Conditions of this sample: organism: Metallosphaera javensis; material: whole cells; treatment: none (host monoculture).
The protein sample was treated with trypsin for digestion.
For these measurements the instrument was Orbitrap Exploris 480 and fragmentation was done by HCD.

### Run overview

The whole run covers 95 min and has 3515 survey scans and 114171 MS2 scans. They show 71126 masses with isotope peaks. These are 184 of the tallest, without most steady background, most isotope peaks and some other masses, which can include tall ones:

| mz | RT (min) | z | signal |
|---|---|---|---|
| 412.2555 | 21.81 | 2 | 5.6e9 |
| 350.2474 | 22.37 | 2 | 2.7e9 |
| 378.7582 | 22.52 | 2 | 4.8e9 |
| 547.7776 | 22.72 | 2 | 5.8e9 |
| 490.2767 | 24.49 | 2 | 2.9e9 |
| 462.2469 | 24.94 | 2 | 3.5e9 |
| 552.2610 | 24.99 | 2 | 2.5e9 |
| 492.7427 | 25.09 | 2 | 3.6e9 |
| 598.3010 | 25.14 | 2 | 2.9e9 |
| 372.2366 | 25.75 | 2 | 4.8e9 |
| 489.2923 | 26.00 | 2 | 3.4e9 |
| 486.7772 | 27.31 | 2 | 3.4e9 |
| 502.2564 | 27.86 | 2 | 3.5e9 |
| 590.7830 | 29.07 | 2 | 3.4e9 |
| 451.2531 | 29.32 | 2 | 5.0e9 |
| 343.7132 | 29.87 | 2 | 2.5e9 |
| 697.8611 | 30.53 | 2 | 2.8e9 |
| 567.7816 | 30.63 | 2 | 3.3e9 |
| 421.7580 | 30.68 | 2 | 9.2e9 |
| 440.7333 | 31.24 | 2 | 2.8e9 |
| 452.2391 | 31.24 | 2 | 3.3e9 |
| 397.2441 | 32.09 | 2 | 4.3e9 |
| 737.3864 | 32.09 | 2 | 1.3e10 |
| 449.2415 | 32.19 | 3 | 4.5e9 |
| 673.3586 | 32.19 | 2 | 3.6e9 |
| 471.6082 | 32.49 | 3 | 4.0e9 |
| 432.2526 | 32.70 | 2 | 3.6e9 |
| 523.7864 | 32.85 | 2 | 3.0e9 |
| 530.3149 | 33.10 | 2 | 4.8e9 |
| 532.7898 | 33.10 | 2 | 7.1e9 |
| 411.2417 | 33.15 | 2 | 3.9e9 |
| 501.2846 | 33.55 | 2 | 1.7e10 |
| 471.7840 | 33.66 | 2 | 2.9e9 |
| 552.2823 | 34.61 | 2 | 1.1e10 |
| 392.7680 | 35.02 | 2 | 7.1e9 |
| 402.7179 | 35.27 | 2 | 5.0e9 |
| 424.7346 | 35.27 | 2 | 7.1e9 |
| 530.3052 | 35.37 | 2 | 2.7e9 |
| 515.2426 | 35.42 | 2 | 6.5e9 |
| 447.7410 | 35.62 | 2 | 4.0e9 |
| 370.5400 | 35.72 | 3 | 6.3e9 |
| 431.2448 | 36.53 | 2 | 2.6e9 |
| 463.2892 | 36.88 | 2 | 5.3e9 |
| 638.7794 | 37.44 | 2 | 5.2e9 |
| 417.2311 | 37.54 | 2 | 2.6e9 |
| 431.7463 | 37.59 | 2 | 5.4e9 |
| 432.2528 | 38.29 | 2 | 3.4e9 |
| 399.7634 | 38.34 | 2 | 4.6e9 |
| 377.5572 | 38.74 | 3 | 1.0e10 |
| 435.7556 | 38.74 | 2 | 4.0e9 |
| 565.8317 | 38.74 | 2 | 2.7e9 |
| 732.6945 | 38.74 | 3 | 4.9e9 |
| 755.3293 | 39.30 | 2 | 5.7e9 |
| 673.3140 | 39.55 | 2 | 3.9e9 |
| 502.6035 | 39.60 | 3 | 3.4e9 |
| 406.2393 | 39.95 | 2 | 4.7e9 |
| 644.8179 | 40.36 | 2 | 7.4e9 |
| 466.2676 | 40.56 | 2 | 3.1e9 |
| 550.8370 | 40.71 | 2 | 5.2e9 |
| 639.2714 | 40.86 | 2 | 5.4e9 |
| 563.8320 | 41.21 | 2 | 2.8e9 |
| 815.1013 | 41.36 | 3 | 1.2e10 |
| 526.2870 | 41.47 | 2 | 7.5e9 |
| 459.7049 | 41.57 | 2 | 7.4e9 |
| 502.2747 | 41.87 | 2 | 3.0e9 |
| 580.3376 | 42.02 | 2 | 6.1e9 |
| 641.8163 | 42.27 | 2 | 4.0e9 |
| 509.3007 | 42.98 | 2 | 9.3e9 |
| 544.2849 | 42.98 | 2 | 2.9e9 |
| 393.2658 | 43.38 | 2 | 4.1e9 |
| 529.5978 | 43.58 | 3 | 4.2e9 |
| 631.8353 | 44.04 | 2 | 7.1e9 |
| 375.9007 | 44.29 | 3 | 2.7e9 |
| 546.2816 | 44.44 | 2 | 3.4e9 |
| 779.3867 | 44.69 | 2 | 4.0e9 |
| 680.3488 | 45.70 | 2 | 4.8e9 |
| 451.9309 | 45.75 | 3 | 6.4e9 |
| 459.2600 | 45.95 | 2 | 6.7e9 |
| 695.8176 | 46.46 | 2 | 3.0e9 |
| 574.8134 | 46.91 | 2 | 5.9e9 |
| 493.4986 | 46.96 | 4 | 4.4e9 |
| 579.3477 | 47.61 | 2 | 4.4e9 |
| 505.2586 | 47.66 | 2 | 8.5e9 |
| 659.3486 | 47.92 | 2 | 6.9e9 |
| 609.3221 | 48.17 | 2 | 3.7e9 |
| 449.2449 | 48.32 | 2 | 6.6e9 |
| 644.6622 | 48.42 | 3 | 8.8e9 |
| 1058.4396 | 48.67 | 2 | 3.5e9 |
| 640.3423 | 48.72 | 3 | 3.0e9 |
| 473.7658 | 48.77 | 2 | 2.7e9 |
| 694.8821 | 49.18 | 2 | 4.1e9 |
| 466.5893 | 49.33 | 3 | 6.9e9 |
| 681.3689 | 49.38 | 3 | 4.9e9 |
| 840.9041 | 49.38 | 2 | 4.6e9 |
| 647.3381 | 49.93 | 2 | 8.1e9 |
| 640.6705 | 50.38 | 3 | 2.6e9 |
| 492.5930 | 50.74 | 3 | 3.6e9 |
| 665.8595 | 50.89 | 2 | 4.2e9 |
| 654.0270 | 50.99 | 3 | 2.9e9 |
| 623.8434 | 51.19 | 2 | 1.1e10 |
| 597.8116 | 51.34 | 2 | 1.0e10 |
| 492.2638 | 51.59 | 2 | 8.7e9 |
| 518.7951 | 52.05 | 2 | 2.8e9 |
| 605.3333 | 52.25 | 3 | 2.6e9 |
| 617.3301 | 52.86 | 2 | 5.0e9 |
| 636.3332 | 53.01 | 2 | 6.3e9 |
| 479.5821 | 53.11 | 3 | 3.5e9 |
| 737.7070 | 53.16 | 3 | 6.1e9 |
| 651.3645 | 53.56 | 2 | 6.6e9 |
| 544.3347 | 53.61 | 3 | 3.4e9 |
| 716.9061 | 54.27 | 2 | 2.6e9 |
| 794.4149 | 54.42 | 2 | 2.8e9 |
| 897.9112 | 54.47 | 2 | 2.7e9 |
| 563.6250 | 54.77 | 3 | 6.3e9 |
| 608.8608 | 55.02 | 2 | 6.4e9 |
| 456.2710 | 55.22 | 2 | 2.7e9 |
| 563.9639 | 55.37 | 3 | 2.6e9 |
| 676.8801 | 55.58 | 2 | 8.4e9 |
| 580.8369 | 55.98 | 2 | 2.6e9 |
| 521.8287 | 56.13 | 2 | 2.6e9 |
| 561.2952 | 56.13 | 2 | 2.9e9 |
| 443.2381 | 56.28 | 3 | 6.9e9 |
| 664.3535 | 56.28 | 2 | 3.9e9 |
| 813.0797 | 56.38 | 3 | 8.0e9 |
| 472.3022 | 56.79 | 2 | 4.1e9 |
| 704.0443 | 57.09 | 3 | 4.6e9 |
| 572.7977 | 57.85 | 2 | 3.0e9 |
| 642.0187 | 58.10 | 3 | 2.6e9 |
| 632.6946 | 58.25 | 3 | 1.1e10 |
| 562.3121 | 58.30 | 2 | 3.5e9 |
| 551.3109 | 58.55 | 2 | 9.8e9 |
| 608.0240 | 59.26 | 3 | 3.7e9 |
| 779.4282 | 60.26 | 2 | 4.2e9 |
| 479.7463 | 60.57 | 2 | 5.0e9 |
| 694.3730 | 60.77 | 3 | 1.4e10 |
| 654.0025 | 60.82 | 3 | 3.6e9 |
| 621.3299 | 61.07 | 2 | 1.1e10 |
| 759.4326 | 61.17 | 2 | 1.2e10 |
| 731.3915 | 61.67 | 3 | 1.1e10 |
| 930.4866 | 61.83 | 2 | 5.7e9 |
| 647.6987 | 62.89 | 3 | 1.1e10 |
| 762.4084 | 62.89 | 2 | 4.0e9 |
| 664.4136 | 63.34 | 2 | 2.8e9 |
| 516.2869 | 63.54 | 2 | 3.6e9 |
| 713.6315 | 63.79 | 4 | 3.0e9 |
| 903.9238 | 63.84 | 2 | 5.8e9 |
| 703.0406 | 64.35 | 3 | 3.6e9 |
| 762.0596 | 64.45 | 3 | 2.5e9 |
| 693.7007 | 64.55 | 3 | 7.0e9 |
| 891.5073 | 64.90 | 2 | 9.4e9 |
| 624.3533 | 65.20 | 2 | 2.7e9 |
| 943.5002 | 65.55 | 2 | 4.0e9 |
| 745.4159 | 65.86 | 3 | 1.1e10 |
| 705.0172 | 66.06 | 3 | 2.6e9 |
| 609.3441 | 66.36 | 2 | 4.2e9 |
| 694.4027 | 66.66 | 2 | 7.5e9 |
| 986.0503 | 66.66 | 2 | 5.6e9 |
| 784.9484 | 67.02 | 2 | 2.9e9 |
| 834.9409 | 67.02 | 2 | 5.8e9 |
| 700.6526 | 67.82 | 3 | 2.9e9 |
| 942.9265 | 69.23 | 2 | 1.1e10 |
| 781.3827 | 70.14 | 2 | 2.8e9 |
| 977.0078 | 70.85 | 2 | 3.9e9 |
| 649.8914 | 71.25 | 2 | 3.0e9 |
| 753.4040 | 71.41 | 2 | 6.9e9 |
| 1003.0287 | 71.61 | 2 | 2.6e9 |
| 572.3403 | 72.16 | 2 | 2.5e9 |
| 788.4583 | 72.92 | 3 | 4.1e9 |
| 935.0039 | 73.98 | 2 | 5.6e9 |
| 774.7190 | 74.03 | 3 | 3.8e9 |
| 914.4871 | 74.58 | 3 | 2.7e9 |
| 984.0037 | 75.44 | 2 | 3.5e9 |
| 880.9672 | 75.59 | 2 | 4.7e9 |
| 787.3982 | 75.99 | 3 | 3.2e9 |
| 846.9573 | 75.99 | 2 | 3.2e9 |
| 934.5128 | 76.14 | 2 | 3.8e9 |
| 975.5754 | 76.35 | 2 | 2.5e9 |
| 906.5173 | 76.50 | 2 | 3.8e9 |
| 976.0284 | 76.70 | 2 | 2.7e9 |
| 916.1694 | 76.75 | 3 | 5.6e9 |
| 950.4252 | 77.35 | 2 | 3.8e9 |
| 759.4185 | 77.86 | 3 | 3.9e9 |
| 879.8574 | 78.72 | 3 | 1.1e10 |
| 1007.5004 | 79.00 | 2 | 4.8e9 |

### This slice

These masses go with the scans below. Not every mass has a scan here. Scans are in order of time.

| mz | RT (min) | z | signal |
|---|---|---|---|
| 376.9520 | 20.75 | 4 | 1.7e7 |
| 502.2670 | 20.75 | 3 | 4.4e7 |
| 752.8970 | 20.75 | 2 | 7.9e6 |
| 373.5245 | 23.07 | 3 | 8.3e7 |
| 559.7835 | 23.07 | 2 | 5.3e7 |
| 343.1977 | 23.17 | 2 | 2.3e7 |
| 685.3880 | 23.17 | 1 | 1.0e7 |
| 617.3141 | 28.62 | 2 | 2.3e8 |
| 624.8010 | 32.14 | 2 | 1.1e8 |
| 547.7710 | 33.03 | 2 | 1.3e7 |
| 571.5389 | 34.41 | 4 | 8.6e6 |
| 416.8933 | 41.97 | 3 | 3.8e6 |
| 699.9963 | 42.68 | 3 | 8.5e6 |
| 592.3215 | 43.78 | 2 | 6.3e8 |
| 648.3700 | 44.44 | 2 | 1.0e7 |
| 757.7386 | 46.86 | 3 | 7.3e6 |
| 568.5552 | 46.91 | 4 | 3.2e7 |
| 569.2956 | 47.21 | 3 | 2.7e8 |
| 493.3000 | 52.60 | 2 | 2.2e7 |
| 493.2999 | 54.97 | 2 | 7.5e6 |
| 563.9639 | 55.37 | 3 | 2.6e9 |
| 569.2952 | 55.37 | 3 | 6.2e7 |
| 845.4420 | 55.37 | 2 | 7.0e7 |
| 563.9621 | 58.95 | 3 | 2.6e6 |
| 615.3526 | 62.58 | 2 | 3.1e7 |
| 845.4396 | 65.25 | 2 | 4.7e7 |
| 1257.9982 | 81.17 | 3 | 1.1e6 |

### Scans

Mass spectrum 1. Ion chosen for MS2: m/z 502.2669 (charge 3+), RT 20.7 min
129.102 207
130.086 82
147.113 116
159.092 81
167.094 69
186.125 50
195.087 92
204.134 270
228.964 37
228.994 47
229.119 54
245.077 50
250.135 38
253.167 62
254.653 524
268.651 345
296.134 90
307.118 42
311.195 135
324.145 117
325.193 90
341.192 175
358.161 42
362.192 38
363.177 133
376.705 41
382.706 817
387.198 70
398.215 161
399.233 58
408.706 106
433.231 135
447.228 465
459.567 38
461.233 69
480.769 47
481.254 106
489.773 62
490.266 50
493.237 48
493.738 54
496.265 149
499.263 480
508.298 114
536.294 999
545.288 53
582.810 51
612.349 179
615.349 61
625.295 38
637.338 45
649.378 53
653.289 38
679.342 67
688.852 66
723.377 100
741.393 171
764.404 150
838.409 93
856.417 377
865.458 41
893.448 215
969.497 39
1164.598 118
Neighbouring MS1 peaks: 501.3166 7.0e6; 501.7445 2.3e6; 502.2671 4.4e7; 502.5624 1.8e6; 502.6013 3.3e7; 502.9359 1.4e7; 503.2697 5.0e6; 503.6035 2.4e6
Explained peaks: y1 (147.11); y2 (204.13); y3 (341.19); y4 (398.22); y5 (499.26); y5++ (250.14); y6 (612.35); y7 (741.39); y8 (856.42); y9 (969.50); b3 (399.23); b4 (536.29); b4++ (268.65); b5 (649.38); b5++ (325.19); b6 (764.40); b6++ (382.71); b7 (893.45); b7++ (447.23); b10 (1164.60); b10++ (582.81); y1-H2O (129.10); y1-NH3 (130.09); y2-H2O (186.13); y5-H2O (481.25); y7-H2O (723.38); y7-H2O++ (362.19); y8-H2O (838.41); b2-NH3 (253.17); b9-H2O++ (545.29); a4 (508.30); a7 (865.46); p-H2O+++ (496.27); internal GH-CO (167.09); internal GH (195.09); internal LD (229.12); internal DE (245.08); internal TGH (296.13); internal LDE (358.16)
ID: IREHLDEITGHGK
Reliability: 0.99
Other candidates: none

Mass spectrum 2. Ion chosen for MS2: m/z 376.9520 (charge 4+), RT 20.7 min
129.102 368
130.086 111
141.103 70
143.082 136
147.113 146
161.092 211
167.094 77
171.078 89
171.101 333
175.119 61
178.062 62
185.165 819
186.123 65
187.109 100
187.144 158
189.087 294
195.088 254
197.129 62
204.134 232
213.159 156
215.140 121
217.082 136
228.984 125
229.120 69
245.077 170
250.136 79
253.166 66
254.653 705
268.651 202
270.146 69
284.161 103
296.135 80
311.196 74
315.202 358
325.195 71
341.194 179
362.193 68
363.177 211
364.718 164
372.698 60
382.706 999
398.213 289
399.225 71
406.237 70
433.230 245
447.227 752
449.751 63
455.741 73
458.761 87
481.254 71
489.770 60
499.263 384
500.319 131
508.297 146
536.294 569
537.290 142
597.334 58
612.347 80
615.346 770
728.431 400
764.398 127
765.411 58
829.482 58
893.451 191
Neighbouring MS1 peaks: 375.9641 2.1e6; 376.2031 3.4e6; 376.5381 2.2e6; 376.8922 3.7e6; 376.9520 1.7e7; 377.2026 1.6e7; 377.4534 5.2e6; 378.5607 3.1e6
Same neutral mass as scan 1, at another charge and at about the same time. The peaks in common include scan 1's b7++, y1, y2, y3, y4, y5, y5++ and y6.
Explained peaks: y1 (147.11); y2 (204.13); y3 (341.19); y3++ (171.10); y4 (398.21); y5 (499.26); y5++ (250.14); y5+++ (167.09); y6 (612.35); b4 (536.29); b4++ (268.65); b5++ (325.20); b6 (764.40); b6++ (382.71); b7 (893.45); b7++ (447.23); y1-H2O (129.10); y1-NH3 (130.09); y2-H2O (186.12); y2-NH3 (187.11); y5-H2O (481.25); y7-H2O++ (362.19); b2-NH3 (253.17); a4 (508.30); p-NH3++++ (372.70); internal IT-CO (187.14); internal GH (195.09); internal IT-H2O (197.13); internal IT (215.14); internal DE-CO (217.08); internal LD (229.12); internal DE (245.08); internal TGH (296.14)
ID: IREHLDEITGHGK
Reliability: 0.99
Other candidates: none

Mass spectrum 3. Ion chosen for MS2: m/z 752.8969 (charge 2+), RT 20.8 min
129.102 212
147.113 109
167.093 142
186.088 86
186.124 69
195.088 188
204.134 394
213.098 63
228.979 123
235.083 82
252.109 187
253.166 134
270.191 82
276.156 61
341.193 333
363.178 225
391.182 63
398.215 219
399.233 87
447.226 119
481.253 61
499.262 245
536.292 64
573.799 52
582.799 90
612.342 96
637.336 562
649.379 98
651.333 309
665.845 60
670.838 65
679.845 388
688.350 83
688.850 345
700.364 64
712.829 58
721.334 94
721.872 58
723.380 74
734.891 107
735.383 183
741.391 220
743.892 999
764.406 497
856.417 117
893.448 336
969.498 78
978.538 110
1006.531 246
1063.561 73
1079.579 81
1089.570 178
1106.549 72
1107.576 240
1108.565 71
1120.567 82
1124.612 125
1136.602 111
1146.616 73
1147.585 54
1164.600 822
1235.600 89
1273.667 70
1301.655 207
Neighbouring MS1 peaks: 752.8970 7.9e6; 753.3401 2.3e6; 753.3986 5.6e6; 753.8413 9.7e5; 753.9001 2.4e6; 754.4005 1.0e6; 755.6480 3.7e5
The same neutral mass as scan 2, at another charge and at about the same time. The peaks in common include that scan's b7, b7++, y1, y2, y3, y4, y5 and y6.
Explained peaks: y1 (147.11); y2 (204.13); y3 (341.19); y4 (398.22); y5 (499.26); y6 (612.34); y7 (741.39); y8 (856.42); y9 (969.50); y10 (1106.55); y11 (1235.60); b2 (270.19); b3 (399.23); b4 (536.29); b5 (649.38); b6 (764.41); b7 (893.45); b7++ (447.23); b8 (1006.53); b9 (1107.58); b10 (1164.60); b10++ (582.80); b11 (1301.66); b11++ (651.33); b12++ (679.85); y1-H2O (129.10); y2-H2O (186.12); y5-H2O (481.25); y7-H2O (723.38); b2-NH3 (253.17); b9-H2O (1089.57); b10-NH3 (1147.59); b10-H2O++ (573.80); b12-H2O++ (670.84); a8 (978.54); a9 (1079.58); a10 (1136.60); a11 (1273.67); p-H2O++ (743.89); internal GH-CO (167.09); internal GH (195.09); internal GHG (252.11)
ID: IREHLDEITGHGK
Reliability: 0.99
Other candidates: none

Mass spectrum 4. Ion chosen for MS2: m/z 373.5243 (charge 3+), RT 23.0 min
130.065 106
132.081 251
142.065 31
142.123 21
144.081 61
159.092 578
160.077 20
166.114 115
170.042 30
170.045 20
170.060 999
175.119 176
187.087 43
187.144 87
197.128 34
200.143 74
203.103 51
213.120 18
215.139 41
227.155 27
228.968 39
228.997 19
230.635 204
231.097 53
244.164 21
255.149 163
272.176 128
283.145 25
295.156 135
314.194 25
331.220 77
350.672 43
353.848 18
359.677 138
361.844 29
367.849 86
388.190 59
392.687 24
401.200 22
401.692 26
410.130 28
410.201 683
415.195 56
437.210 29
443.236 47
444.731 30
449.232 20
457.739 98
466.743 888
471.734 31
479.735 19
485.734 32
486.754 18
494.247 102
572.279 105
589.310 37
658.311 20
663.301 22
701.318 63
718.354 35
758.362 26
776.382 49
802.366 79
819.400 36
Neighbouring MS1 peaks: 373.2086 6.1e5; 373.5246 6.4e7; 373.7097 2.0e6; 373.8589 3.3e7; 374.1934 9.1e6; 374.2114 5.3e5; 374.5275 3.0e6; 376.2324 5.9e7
Explained peaks: y1 (175.12); y2 (331.22); y2++ (166.11); y3++ (230.64); y4 (589.31); y4++ (295.16); y5 (718.35); y5++ (359.68); y6 (819.40); y6++ (410.20); y7++ (466.74); y2-NH3 (314.19); y3-NH3 (443.24); y4-NH3 (572.28); y5-NH3 (701.32); y5-H2O++ (350.67); y6-NH3 (802.37); y6-H2O++ (401.20); y6-NH3++ (401.69); y7-H2O++ (457.74); a2 (272.18); p-NH3+++ (367.85); internal LT-CO (187.14); internal LT-H2O (197.13); internal TE-CO (203.10); internal LT (215.14); internal TE (231.10); internal EER (415.20); immonium W (159.09)
ID: WLTEEERR
Reliability: 0.99
Other candidates: none

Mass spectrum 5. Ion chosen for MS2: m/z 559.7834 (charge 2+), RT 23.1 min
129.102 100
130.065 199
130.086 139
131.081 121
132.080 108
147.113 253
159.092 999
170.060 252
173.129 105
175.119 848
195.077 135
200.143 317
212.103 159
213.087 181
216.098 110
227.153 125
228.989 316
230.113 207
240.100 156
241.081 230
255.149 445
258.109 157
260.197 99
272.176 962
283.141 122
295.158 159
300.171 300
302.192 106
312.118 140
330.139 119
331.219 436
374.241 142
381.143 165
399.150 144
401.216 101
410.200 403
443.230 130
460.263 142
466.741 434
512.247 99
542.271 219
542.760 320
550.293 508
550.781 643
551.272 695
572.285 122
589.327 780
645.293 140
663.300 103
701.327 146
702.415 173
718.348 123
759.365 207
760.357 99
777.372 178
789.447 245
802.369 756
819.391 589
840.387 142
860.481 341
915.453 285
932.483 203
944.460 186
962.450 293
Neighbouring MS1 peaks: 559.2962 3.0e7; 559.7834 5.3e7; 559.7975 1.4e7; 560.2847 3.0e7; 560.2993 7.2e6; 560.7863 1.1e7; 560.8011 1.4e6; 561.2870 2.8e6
The same neutral mass as scan 4, in a different charge state and at about the same time. Shared peaks include that scan's y1, y2, y4++, y5, y6, y6++ and y7++.
Explained peaks: y1 (175.12); y2 (331.22); y3 (460.26); y4++ (295.16); y5 (718.35); y6 (819.39); y6++ (410.20); y7 (932.48); y7++ (466.74); b2 (300.17); b3 (401.22); b7 (944.46); y3-NH3 (443.23); y4-NH3 (572.29); y5-NH3 (701.33); y6-NH3 (802.37); y7-NH3 (915.45); b4-H2O (512.25); a2 (272.18); p-H2O++ (550.78); p-NH3++ (551.27); immonium W (159.09)
ID: WLTEEERR
Reliability: 0.99
Other candidates: none

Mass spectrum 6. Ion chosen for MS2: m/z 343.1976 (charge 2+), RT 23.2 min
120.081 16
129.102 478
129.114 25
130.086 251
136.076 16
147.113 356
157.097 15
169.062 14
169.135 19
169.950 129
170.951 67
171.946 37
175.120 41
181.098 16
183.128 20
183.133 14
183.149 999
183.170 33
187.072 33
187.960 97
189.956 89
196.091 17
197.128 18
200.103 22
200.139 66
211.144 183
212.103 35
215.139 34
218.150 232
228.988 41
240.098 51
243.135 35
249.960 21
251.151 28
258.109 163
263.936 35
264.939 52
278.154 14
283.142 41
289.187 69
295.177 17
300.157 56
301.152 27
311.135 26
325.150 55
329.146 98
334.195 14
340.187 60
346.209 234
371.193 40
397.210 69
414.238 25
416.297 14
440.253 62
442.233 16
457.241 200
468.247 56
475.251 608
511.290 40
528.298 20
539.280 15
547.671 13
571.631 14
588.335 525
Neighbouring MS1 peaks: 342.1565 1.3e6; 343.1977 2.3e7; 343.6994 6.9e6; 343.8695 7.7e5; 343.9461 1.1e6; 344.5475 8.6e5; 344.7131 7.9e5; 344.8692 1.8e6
Explained peaks: y1 (147.11); y2 (218.15); y3 (289.19); y4 (346.21); y5 (475.25); y6 (588.34); b2 (211.14); b3 (340.19); b4 (397.21); b5 (468.25); b6 (539.28); y1-H2O (129.10); y1-NH3 (130.09); y2-H2O (200.14); y5-H2O (457.24); a2 (183.15); a5 (440.25); a6 (511.29); p-H2O++ (334.20); internal EG-H2O (169.06); internal EG (187.07); internal GAA (200.10); internal IE-CO (215.14); internal EGA-H2O (240.10); internal IE (243.14); internal EGA (258.11); internal IEG (300.16); internal EGAA (329.15); internal IEGA (371.19)
ID: PIEGAAK
Reliability: 0.99
Other candidates: none

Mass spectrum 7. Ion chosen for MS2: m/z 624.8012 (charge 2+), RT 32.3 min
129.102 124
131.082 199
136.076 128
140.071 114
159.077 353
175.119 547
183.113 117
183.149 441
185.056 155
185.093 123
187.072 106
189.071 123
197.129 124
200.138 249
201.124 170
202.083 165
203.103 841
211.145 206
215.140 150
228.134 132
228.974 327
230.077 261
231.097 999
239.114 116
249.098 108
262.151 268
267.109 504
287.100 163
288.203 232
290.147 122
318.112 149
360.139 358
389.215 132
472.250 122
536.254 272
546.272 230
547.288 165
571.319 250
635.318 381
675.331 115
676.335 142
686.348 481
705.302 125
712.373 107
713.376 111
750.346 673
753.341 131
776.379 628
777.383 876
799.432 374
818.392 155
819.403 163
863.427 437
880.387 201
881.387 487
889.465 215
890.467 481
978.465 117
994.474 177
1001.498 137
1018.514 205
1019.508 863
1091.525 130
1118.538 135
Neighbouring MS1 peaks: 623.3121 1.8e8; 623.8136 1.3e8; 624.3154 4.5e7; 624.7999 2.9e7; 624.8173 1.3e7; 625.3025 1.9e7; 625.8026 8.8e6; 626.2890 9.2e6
Explained peaks: no ion series assigned
ID: none found

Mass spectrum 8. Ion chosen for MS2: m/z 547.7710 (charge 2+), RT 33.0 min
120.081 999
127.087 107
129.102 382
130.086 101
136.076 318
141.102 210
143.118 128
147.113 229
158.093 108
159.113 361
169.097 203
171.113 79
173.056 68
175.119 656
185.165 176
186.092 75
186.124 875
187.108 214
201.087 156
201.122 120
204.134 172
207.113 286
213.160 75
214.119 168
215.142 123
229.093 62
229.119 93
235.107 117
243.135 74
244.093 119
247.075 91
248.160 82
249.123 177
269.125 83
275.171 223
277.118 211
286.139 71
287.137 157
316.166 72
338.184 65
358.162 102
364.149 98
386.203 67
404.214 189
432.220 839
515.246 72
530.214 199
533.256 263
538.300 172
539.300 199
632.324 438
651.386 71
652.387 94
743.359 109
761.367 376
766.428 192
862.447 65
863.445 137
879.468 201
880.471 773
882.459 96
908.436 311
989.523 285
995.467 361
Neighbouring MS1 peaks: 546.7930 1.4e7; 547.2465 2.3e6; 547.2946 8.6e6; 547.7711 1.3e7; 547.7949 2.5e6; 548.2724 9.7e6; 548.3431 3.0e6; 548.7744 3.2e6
Explained peaks: y1 (147.11); y2 (204.13); y3 (275.17); y4 (404.21); y5 (533.26); y6 (632.32); y7 (761.37); y8 (908.44); y9 (995.47); b2 (187.11); y1-H2O (129.10); y1-NH3 (130.09); y2-H2O (186.12); y4-H2O (386.20); y5-H2O (515.25); y7-H2O (743.36); b2-H2O (169.10); b3-H2O (316.17); a2 (159.11); internal EVE (358.16); internal SFE (364.15); immonium F (120.08)
ID: VSFEVEEAGK
Reliability: 0.99
Other candidates: none

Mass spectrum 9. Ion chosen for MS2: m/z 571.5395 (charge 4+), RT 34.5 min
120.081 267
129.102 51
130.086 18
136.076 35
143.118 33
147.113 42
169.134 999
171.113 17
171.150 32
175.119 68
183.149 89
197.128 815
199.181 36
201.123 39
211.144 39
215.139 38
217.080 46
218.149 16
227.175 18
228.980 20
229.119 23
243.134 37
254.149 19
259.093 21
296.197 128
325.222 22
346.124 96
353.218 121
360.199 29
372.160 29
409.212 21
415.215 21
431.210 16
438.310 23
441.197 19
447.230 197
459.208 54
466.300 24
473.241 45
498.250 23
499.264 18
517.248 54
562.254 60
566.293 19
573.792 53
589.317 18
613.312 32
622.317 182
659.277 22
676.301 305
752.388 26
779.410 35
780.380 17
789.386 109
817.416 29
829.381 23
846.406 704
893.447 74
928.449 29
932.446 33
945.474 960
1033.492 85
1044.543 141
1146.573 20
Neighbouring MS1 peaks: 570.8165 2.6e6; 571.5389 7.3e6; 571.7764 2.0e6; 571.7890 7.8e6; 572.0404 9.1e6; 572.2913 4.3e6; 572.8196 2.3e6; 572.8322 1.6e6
Explained peaks: y1 (147.11); y2 (218.15); y7 (817.42); y7++ (409.21); y8 (932.45); y9 (1033.49); y9++ (517.25); y10 (1146.57); y10++ (573.79); y11++ (622.32); y11+++ (415.22); b2 (227.18); b5 (566.29); b7 (779.41); b8 (893.45); b8++ (447.23); y1-H2O (129.10); y1-NH3 (130.09); y2-NH3 (201.12); y11-H2O++ (613.31); b3-H2O (296.20); b14-H2O++ (789.39); a2 (199.18); internal TDE (346.12); internal LTDE (459.21); immonium F (120.08)
ID: ILSHDVNNFPLTDEGREQAK
Reliability: 0.99
Other candidates: none

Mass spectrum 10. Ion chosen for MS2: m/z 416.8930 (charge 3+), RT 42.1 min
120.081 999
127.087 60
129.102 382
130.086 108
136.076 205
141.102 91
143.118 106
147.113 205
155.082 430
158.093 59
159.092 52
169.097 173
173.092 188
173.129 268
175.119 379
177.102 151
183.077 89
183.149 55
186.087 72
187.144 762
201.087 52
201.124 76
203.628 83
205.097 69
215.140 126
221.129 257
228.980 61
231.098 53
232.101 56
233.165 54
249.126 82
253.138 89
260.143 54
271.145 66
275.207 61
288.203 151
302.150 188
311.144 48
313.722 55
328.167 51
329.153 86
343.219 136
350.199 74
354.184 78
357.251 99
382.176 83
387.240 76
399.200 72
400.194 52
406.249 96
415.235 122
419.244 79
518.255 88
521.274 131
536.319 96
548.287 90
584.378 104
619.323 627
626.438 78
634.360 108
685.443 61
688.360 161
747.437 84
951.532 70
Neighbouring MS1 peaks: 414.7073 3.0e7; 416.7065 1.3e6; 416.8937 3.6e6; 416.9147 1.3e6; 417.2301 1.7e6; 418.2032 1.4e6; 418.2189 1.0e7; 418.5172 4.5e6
Explained peaks: y1 (147.11); y2 (275.21); y3 (406.25); y3++ (203.63); y4 (521.27); y5 (634.36); y6 (747.44); y8 (951.53); y9+++ (350.20); b2 (201.09); y1-H2O (129.10); y1-NH3 (130.09); b2-H2O (183.08); a2 (173.09); internal PGF (302.15); internal PGFL (415.24); immonium F (120.08)
ID: EAPGFLLDMKK
Reliability: 0.99
Other candidates: none

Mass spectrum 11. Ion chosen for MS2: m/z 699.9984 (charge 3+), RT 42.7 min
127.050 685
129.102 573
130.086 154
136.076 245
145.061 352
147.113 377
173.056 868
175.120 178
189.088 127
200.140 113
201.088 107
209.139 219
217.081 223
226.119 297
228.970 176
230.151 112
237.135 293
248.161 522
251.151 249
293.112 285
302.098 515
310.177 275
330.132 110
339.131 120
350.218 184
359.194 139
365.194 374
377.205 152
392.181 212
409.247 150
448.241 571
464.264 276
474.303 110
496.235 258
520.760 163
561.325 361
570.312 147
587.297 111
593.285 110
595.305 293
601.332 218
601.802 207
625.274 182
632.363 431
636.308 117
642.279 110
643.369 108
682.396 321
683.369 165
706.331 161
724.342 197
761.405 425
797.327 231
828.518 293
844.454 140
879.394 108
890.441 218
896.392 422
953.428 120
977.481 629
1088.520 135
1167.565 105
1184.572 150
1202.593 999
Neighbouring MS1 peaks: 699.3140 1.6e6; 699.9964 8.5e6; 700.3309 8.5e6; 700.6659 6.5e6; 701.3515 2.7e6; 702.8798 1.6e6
Explained peaks: y1 (147.11); y2 (248.16); y3 (377.21); y4 (448.24); y5 (561.33); y6 (632.36); y7 (761.41); y8 (890.44); y9 (977.48); y11 (1202.59); y11++ (601.80); b2 (173.06); b3 (302.10); b7 (797.33); b8 (896.39); y1-H2O (129.10); y1-NH3 (130.09); y2-H2O (230.15); y3-H2O (359.19); y10-NH3 (1088.52); y11-H2O (1184.57); y11-NH3++ (593.29); a2 (145.06); internal SE-CO (189.09); internal EA (201.09); internal HV-CO (209.14); internal SE (217.08); internal PQ (226.12); internal HV (237.14); internal LH (251.15); internal EEA (330.13); internal LHV (350.22); internal NLH (365.19); internal NLHV (464.26); internal MNLH (496.24); internal PQSEEA (642.28)
ID: GDEMNLHVPQSEEAIAETK
Reliability: 0.99
Other candidates: none

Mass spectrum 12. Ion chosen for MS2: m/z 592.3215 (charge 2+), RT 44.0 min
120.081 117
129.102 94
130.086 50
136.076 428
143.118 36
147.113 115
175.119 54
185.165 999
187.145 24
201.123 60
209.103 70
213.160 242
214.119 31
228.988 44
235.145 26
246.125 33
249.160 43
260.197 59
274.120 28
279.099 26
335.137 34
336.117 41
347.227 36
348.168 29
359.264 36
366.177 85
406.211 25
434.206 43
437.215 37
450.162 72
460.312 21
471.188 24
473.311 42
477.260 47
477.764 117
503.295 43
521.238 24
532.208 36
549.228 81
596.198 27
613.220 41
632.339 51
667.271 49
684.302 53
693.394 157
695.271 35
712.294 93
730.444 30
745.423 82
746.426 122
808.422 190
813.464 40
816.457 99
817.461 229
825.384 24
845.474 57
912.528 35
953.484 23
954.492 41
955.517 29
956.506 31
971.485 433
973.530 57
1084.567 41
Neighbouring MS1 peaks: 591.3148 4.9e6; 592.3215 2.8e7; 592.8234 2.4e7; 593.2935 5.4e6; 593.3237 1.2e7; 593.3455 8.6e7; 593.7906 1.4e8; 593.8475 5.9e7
Explained peaks: y1 (147.11); y2 (260.20); y3 (359.26); y4 (473.31); y6 (693.39); y7 (808.42); y8 (971.49); y9 (1084.57); b2 (213.16); b7 (825.38); y1-H2O (129.10); y1-NH3 (130.09); y8-H2O (953.48); a2 (185.17); internal NV (214.12); internal YD (279.10); internal GYN (335.14); internal YDG (336.12); internal GYNV (434.21); internal DGYN (450.16); immonium Y (136.08)
ID: VIYDGYNVIK
Reliability: 0.99
Other candidates: none

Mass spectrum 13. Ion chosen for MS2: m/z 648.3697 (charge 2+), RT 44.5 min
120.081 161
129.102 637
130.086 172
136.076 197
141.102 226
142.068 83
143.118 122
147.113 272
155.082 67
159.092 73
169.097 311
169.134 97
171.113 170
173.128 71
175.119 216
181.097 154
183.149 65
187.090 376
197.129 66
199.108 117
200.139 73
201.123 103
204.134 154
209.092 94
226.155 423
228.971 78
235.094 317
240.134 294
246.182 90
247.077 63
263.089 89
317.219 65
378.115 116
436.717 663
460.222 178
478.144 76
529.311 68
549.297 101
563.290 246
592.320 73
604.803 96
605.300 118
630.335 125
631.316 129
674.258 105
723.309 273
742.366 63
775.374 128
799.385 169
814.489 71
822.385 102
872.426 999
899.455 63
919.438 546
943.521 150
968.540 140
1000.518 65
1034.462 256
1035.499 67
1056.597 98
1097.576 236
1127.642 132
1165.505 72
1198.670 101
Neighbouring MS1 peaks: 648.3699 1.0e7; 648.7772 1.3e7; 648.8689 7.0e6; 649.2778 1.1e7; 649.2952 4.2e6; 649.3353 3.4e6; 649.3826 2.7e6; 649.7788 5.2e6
Explained peaks: y1 (147.11); y2 (204.13); y3 (317.22); y8 (943.52); y9 (1056.60); y10 (1127.64); y11 (1198.67); b2 (169.10); b3 (240.13); y1-H2O (129.10); y1-NH3 (130.09); a2 (141.10)
ID: PAALEQLQQIGK
Reliability: 0.99
Other candidates: none

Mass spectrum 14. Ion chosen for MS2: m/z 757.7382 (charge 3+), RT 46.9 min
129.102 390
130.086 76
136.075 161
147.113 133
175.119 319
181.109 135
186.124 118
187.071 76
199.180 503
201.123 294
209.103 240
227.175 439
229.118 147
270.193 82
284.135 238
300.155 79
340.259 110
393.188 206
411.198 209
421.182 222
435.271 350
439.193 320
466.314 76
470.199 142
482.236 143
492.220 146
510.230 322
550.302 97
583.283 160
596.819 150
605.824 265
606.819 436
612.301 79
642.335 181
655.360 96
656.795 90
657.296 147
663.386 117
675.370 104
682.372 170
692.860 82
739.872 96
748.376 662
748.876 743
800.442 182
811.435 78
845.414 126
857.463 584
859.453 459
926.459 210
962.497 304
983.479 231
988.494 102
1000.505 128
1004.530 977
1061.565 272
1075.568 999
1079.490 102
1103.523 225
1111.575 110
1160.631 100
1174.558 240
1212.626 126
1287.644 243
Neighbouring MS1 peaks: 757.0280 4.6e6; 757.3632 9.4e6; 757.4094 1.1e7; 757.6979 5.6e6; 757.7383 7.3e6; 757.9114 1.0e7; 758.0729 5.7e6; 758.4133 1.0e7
Explained peaks: y1 (147.11); y7 (675.37); y10 (962.50); y11 (1061.57); y12 (1160.63); b2 (270.19); b4 (466.31); b7 (811.44); b8 (926.46); b9 (983.48); b10 (1111.58); b11++ (605.82); b12++ (655.36); y1-H2O (129.10); y1-NH3 (130.09); b3-H2O++ (175.12); b11-H2O++ (596.82)
ID: RLPVTDEDGKVVGMVTAADAVK
Reliability: 0.90
Other candidates: none

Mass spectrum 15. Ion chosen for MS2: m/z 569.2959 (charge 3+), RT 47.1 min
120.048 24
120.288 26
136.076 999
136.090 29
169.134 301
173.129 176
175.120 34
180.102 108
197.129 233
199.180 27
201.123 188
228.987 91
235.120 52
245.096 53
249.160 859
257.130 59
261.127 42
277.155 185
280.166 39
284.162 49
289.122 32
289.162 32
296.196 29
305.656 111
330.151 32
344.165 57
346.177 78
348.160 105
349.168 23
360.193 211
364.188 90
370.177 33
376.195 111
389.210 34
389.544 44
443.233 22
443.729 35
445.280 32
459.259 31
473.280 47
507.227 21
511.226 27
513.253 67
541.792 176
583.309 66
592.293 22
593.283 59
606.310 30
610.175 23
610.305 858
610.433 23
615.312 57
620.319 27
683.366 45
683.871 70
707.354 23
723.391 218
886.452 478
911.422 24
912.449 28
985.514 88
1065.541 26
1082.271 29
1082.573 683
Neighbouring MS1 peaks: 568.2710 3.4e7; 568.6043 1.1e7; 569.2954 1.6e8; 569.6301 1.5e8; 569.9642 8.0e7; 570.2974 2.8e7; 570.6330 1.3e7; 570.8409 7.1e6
Explained peaks: y1 (175.12); y3 (289.16); y4 (376.20); y5 (513.25); y5++ (257.13); y6 (610.31); y6++ (305.66); y7 (723.39); y8 (886.45); y8++ (443.73); y9 (985.51); y10 (1082.57); y10++ (541.79); y11++ (615.31); b2 (277.16); b3 (364.19); y6-H2O (592.29); y6-NH3 (593.28); y10-NH3 (1065.54); y11-CH4SO++ (583.31); y11-H2O++ (606.31); b3-H2O (346.18); b4-H2O (459.26); a2 (249.16); internal PV-CO (169.13); internal IS-CO (173.13); internal PV (197.13); internal IS (201.12); internal PH (235.12); internal M(ox)P (245.10); internal LM(ox) (261.13); internal SLM(ox)-H2O (330.15); internal M(ox)PV (344.17); internal SLM(ox) (348.16); internal PVY (360.19); internal PVYL (473.28); internal M(ox)PVY (507.23); immonium Y (136.08)
ID: YISLM(ox)PVYLPHSGGR
Reliability: 0.99
Other candidates: none

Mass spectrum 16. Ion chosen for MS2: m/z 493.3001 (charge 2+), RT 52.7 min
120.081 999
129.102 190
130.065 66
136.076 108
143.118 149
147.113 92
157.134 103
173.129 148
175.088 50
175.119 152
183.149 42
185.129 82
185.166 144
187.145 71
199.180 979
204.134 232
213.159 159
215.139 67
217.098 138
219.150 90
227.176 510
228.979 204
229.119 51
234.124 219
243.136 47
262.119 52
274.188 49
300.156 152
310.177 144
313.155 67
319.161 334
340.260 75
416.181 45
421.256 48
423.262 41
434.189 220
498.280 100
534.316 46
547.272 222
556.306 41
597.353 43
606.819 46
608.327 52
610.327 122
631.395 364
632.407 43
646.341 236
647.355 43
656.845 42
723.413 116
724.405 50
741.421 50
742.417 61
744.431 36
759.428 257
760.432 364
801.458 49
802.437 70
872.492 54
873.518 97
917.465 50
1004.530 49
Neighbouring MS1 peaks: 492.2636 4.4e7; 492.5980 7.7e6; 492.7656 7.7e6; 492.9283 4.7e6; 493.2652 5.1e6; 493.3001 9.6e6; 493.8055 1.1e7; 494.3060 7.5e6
Explained peaks: y1 (147.11); y2 (204.13); y3 (319.16); y4 (434.19); y5 (547.27); y6 (646.34); y7 (759.43); b2 (227.18); b3 (340.26); y1-H2O (129.10); y4-H2O (416.18); y7-H2O (741.42); a2 (199.18)
ID: LLLVIDDGK
Reliability: 0.99
Other candidates: none

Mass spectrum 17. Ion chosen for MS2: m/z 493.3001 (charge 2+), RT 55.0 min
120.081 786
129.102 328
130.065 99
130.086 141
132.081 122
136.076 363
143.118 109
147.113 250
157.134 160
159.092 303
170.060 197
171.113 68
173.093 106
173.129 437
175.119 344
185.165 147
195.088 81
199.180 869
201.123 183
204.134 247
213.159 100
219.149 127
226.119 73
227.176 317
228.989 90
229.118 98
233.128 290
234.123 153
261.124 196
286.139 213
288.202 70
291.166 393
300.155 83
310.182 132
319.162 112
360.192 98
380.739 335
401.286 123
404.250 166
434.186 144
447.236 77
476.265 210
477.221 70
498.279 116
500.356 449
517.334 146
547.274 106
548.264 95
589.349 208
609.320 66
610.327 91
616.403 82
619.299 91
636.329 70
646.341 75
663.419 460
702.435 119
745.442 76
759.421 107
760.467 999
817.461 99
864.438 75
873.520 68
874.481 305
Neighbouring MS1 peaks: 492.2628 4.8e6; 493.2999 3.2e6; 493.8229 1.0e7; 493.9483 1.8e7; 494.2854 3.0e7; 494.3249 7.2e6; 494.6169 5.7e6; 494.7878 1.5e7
The same precursor as scan 16, but 2 min later. Recurring here: that scan's b2, y1, y2, y3, y4, y5, y6 and y7.
Explained peaks: y1 (147.11); y2 (204.13); y3 (319.16); y4 (434.19); y5 (547.27); y6 (646.34); y7 (759.42); b2 (227.18); y1-H2O (129.10); y1-NH3 (130.09); a2 (199.18)
ID: LLLVIDDGK
Reliability: 0.99
Other candidates: none

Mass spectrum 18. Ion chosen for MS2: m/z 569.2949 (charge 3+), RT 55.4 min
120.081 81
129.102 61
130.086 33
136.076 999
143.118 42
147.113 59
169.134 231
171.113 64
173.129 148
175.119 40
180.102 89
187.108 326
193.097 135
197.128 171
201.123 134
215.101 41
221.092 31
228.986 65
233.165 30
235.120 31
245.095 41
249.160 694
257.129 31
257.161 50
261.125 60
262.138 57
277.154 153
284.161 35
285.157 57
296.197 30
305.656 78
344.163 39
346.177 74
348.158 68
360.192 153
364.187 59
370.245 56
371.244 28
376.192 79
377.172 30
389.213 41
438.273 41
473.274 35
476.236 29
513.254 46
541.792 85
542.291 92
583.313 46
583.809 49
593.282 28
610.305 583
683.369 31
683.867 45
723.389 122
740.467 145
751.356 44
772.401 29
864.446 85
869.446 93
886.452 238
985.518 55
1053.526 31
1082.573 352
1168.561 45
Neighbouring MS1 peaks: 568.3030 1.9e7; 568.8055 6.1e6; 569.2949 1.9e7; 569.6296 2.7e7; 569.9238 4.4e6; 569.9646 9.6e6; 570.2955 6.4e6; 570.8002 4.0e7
The same precursor as scan 15, but 8 min later. Recurring here: scan 15's y5++, y6, y6++, y7, y8, y9, y10 and y10++.
Explained peaks: y1 (175.12); y4 (376.19); y5 (513.25); y5++ (257.13); y6 (610.31); y6++ (305.66); y7 (723.39); y8 (886.45); y9 (985.52); y10 (1082.57); y10++ (541.79); b2 (277.15); b3 (364.19); y6-NH3 (593.28); b3-H2O (346.18); a2 (249.16); internal PV-CO (169.13); internal IS-CO (173.13); internal PV (197.13); internal IS (201.12); internal PH (235.12); internal M(ox)P (245.10); internal LM(ox) (261.13); internal M(ox)PV (344.16); internal SLM(ox) (348.16); internal PVY (360.19); internal PVYL (473.27); immonium Y (136.08); y10++ 13C (542.29)
ID: YISLM(ox)PVYLPHSGGR
Reliability: 0.99
Other candidates: none

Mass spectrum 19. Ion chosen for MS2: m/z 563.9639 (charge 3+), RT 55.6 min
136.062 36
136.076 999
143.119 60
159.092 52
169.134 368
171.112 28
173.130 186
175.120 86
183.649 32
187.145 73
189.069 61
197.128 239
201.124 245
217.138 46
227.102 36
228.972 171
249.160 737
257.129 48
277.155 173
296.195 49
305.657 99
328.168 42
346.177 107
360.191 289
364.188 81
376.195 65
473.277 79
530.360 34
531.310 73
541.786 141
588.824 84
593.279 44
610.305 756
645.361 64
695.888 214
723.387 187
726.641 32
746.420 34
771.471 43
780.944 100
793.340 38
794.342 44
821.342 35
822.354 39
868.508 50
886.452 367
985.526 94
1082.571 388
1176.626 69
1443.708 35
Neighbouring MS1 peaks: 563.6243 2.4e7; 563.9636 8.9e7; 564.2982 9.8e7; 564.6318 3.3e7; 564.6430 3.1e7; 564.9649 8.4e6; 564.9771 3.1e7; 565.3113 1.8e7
Against scan 18, this peptide measures about 15.99 Da lighter. Recurring here: that scan's y5++, y6, y6++, y7, y8, y9, y10 and y10++.
Explained peaks: y1 (175.12); y4 (376.20); y5++ (257.13); y6 (610.31); y6++ (305.66); y7 (723.39); y8 (886.45); y9 (985.53); y10 (1082.57); y10++ (541.79); b2 (277.16); b3 (364.19); y6-NH3 (593.28); b3-H2O (346.18); a2 (249.16); internal PV-CO (169.13); internal IS-CO (173.13); internal PV (197.13); internal IS (201.12); internal MPV (328.17); internal PVY (360.19); internal PVYL (473.28); immonium Y (136.08)
ID: YISLMPVYLPHSGGR
Reliability: 0.99
Other candidates: none

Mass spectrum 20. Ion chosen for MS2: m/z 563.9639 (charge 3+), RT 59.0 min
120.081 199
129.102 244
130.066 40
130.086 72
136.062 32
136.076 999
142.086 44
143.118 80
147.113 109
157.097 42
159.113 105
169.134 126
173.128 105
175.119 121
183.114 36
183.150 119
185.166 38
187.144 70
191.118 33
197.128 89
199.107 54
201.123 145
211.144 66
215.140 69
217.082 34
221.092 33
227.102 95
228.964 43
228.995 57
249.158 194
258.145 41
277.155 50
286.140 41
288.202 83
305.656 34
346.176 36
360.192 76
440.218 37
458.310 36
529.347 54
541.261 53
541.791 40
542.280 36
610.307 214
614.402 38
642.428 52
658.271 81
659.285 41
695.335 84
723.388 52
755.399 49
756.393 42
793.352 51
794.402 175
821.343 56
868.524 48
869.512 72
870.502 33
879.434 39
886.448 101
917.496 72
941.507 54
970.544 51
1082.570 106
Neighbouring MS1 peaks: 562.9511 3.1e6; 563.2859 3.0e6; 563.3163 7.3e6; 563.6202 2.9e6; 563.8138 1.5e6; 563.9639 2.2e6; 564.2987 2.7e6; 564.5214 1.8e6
Same precursor as scan 19, but 3 min later. Recurring here: scan 19's b2, y1, y6, y6++, y7, y8, y10 and y10++.
Explained peaks: y1 (175.12); y6 (610.31); y6++ (305.66); y7 (723.39); y8 (886.45); y10 (1082.57); y10++ (541.79); b2 (277.16); y14-NH3++ (755.40); b3-H2O (346.18); a2 (249.16); internal PVY (360.19); immonium Y (136.08)
ID: YISLMPVYLPHSGGR
Reliability: 0.90
Other candidates: none

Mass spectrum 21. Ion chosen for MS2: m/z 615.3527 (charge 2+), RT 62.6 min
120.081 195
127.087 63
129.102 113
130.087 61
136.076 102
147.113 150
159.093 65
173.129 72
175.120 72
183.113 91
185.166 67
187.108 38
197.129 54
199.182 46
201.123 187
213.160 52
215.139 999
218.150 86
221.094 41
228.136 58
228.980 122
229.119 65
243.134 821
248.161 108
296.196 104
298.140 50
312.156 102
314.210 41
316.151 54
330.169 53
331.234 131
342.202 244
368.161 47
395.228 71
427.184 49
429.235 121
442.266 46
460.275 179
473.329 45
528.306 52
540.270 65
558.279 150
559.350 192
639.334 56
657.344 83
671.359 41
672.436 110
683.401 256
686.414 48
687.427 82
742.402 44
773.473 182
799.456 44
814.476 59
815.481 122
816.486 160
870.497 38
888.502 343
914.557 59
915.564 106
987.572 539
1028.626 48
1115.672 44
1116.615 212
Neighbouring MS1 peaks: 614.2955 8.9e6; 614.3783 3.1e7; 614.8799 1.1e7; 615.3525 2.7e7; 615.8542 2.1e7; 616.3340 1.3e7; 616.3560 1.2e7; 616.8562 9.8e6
Explained peaks: y1 (147.11); y2 (218.15); y3 (331.23); y4 (460.28); y5 (559.35); y6 (672.44); y7 (773.47); y8 (888.50); y9 (987.57); y10 (1116.62); b2 (243.13); b3 (342.20); b5 (558.28); b6 (671.36); y1-H2O (129.10); y1-NH3 (130.09); y2-NH3 (201.12); y4-H2O (442.27); y8-H2O (870.50); b5-H2O (540.27); a2 (215.14); a3 (314.21); internal LV-CO (185.17); internal LV (213.16); internal EV (229.12); internal VDT-H2O (298.14); internal DTL-H2O (312.16); internal VDT (316.15); internal DTL (330.17); internal VDTL (429.24)
ID: IEVDTLVELAK
Reliability: 0.99
Other candidates: none

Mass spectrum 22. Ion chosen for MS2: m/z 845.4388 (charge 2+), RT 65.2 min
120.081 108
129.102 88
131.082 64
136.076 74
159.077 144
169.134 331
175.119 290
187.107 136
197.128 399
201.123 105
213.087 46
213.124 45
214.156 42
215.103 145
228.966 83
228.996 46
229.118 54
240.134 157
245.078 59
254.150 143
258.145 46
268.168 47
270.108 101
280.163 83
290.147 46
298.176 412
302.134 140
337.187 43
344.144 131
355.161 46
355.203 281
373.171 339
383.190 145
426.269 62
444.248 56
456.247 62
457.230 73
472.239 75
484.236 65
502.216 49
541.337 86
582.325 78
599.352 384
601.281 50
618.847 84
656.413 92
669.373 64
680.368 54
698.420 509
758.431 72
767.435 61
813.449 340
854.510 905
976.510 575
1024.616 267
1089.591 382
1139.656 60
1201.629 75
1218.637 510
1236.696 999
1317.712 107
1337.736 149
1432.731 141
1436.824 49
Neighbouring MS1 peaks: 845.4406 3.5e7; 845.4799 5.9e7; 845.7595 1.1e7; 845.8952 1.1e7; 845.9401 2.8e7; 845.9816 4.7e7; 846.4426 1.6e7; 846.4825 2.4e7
Explained peaks: y1 (175.12); y2 (290.15); y5 (599.35); y6 (698.42); y7 (813.45); y8 (976.51); y9 (1089.59); y10 (1218.64); y11 (1317.71); y12 (1432.73); b2 (159.08); b3 (258.15); b4 (373.17); b5 (472.24); b6 (601.28); y5-NH3 (582.33); b3-H2O (240.13); b4-H2O (355.16); a2 (131.08); a5 (444.25); internal VP-CO (169.13); internal SV (187.11); internal VP (197.13); internal VE-CO (201.12); internal VD (215.10); internal VE (229.12); internal SVD (302.13); internal DVE (344.14); internal DVEL (457.23); immonium Y (136.08)
ID: ASVDVELYN(deam)VPVIDR
Reliability: 0.99
Other candidates: none

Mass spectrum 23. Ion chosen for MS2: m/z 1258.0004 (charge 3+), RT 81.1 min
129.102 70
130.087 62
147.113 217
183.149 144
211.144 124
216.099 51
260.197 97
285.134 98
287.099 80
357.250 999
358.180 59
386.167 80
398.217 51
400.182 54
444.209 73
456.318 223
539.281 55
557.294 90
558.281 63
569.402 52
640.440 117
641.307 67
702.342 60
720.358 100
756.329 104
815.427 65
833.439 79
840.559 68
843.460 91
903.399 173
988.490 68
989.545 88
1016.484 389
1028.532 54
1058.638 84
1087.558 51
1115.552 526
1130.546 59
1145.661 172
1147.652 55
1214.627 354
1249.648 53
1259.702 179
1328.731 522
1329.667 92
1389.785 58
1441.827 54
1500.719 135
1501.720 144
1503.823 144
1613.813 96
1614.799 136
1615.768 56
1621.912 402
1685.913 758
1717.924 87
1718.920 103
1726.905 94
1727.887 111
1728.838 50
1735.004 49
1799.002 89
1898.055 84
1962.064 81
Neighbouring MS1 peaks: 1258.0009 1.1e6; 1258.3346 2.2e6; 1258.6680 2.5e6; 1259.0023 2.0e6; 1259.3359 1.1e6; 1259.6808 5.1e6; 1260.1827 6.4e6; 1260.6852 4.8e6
Explained peaks: no ion series assigned
ID: none found

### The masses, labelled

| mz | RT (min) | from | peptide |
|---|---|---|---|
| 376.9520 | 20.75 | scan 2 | IREHLDEITGHGK |
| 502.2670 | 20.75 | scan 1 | IREHLDEITGHGK |
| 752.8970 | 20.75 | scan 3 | IREHLDEITGHGK |
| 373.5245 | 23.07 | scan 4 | WLTEEERR |
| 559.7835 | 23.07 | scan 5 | WLTEEERR |
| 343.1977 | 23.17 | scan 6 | PIEGAAK |
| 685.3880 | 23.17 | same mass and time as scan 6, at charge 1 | PIEGAAK |
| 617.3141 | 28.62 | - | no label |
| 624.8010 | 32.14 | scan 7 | no label |
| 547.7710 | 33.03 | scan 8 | VSFEVEEAGK |
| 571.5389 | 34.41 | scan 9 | ILSHDVNNFPLTDEGREQAK |
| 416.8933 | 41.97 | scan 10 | EAPGFLLDMKK |
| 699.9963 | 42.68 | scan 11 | GDEMNLHVPQSEEAIAETK |
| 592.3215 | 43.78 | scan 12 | VIYDGYNVIK |
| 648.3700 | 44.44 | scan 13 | PAALEQLQQIGK |
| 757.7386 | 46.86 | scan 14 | RLPVTDEDGKVVGMVTAADAVK |
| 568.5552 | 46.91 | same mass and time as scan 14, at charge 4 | RLPVTDEDGKVVGMVTAADAVK |
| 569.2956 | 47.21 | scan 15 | YISLM(ox)PVYLPHSGGR |
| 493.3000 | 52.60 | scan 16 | LLLVIDDGK |
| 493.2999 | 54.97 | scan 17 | LLLVIDDGK |
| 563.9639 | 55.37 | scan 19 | YISLMPVYLPHSGGR |
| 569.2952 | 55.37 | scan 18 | YISLM(ox)PVYLPHSGGR |
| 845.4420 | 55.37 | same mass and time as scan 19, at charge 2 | YISLMPVYLPHSGGR |
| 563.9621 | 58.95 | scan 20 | YISLMPVYLPHSGGR |
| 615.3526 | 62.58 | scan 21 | IEVDTLVELAK |
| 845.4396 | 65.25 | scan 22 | ASVDVELYN(deam)VPVIDR |
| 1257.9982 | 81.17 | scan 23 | no label |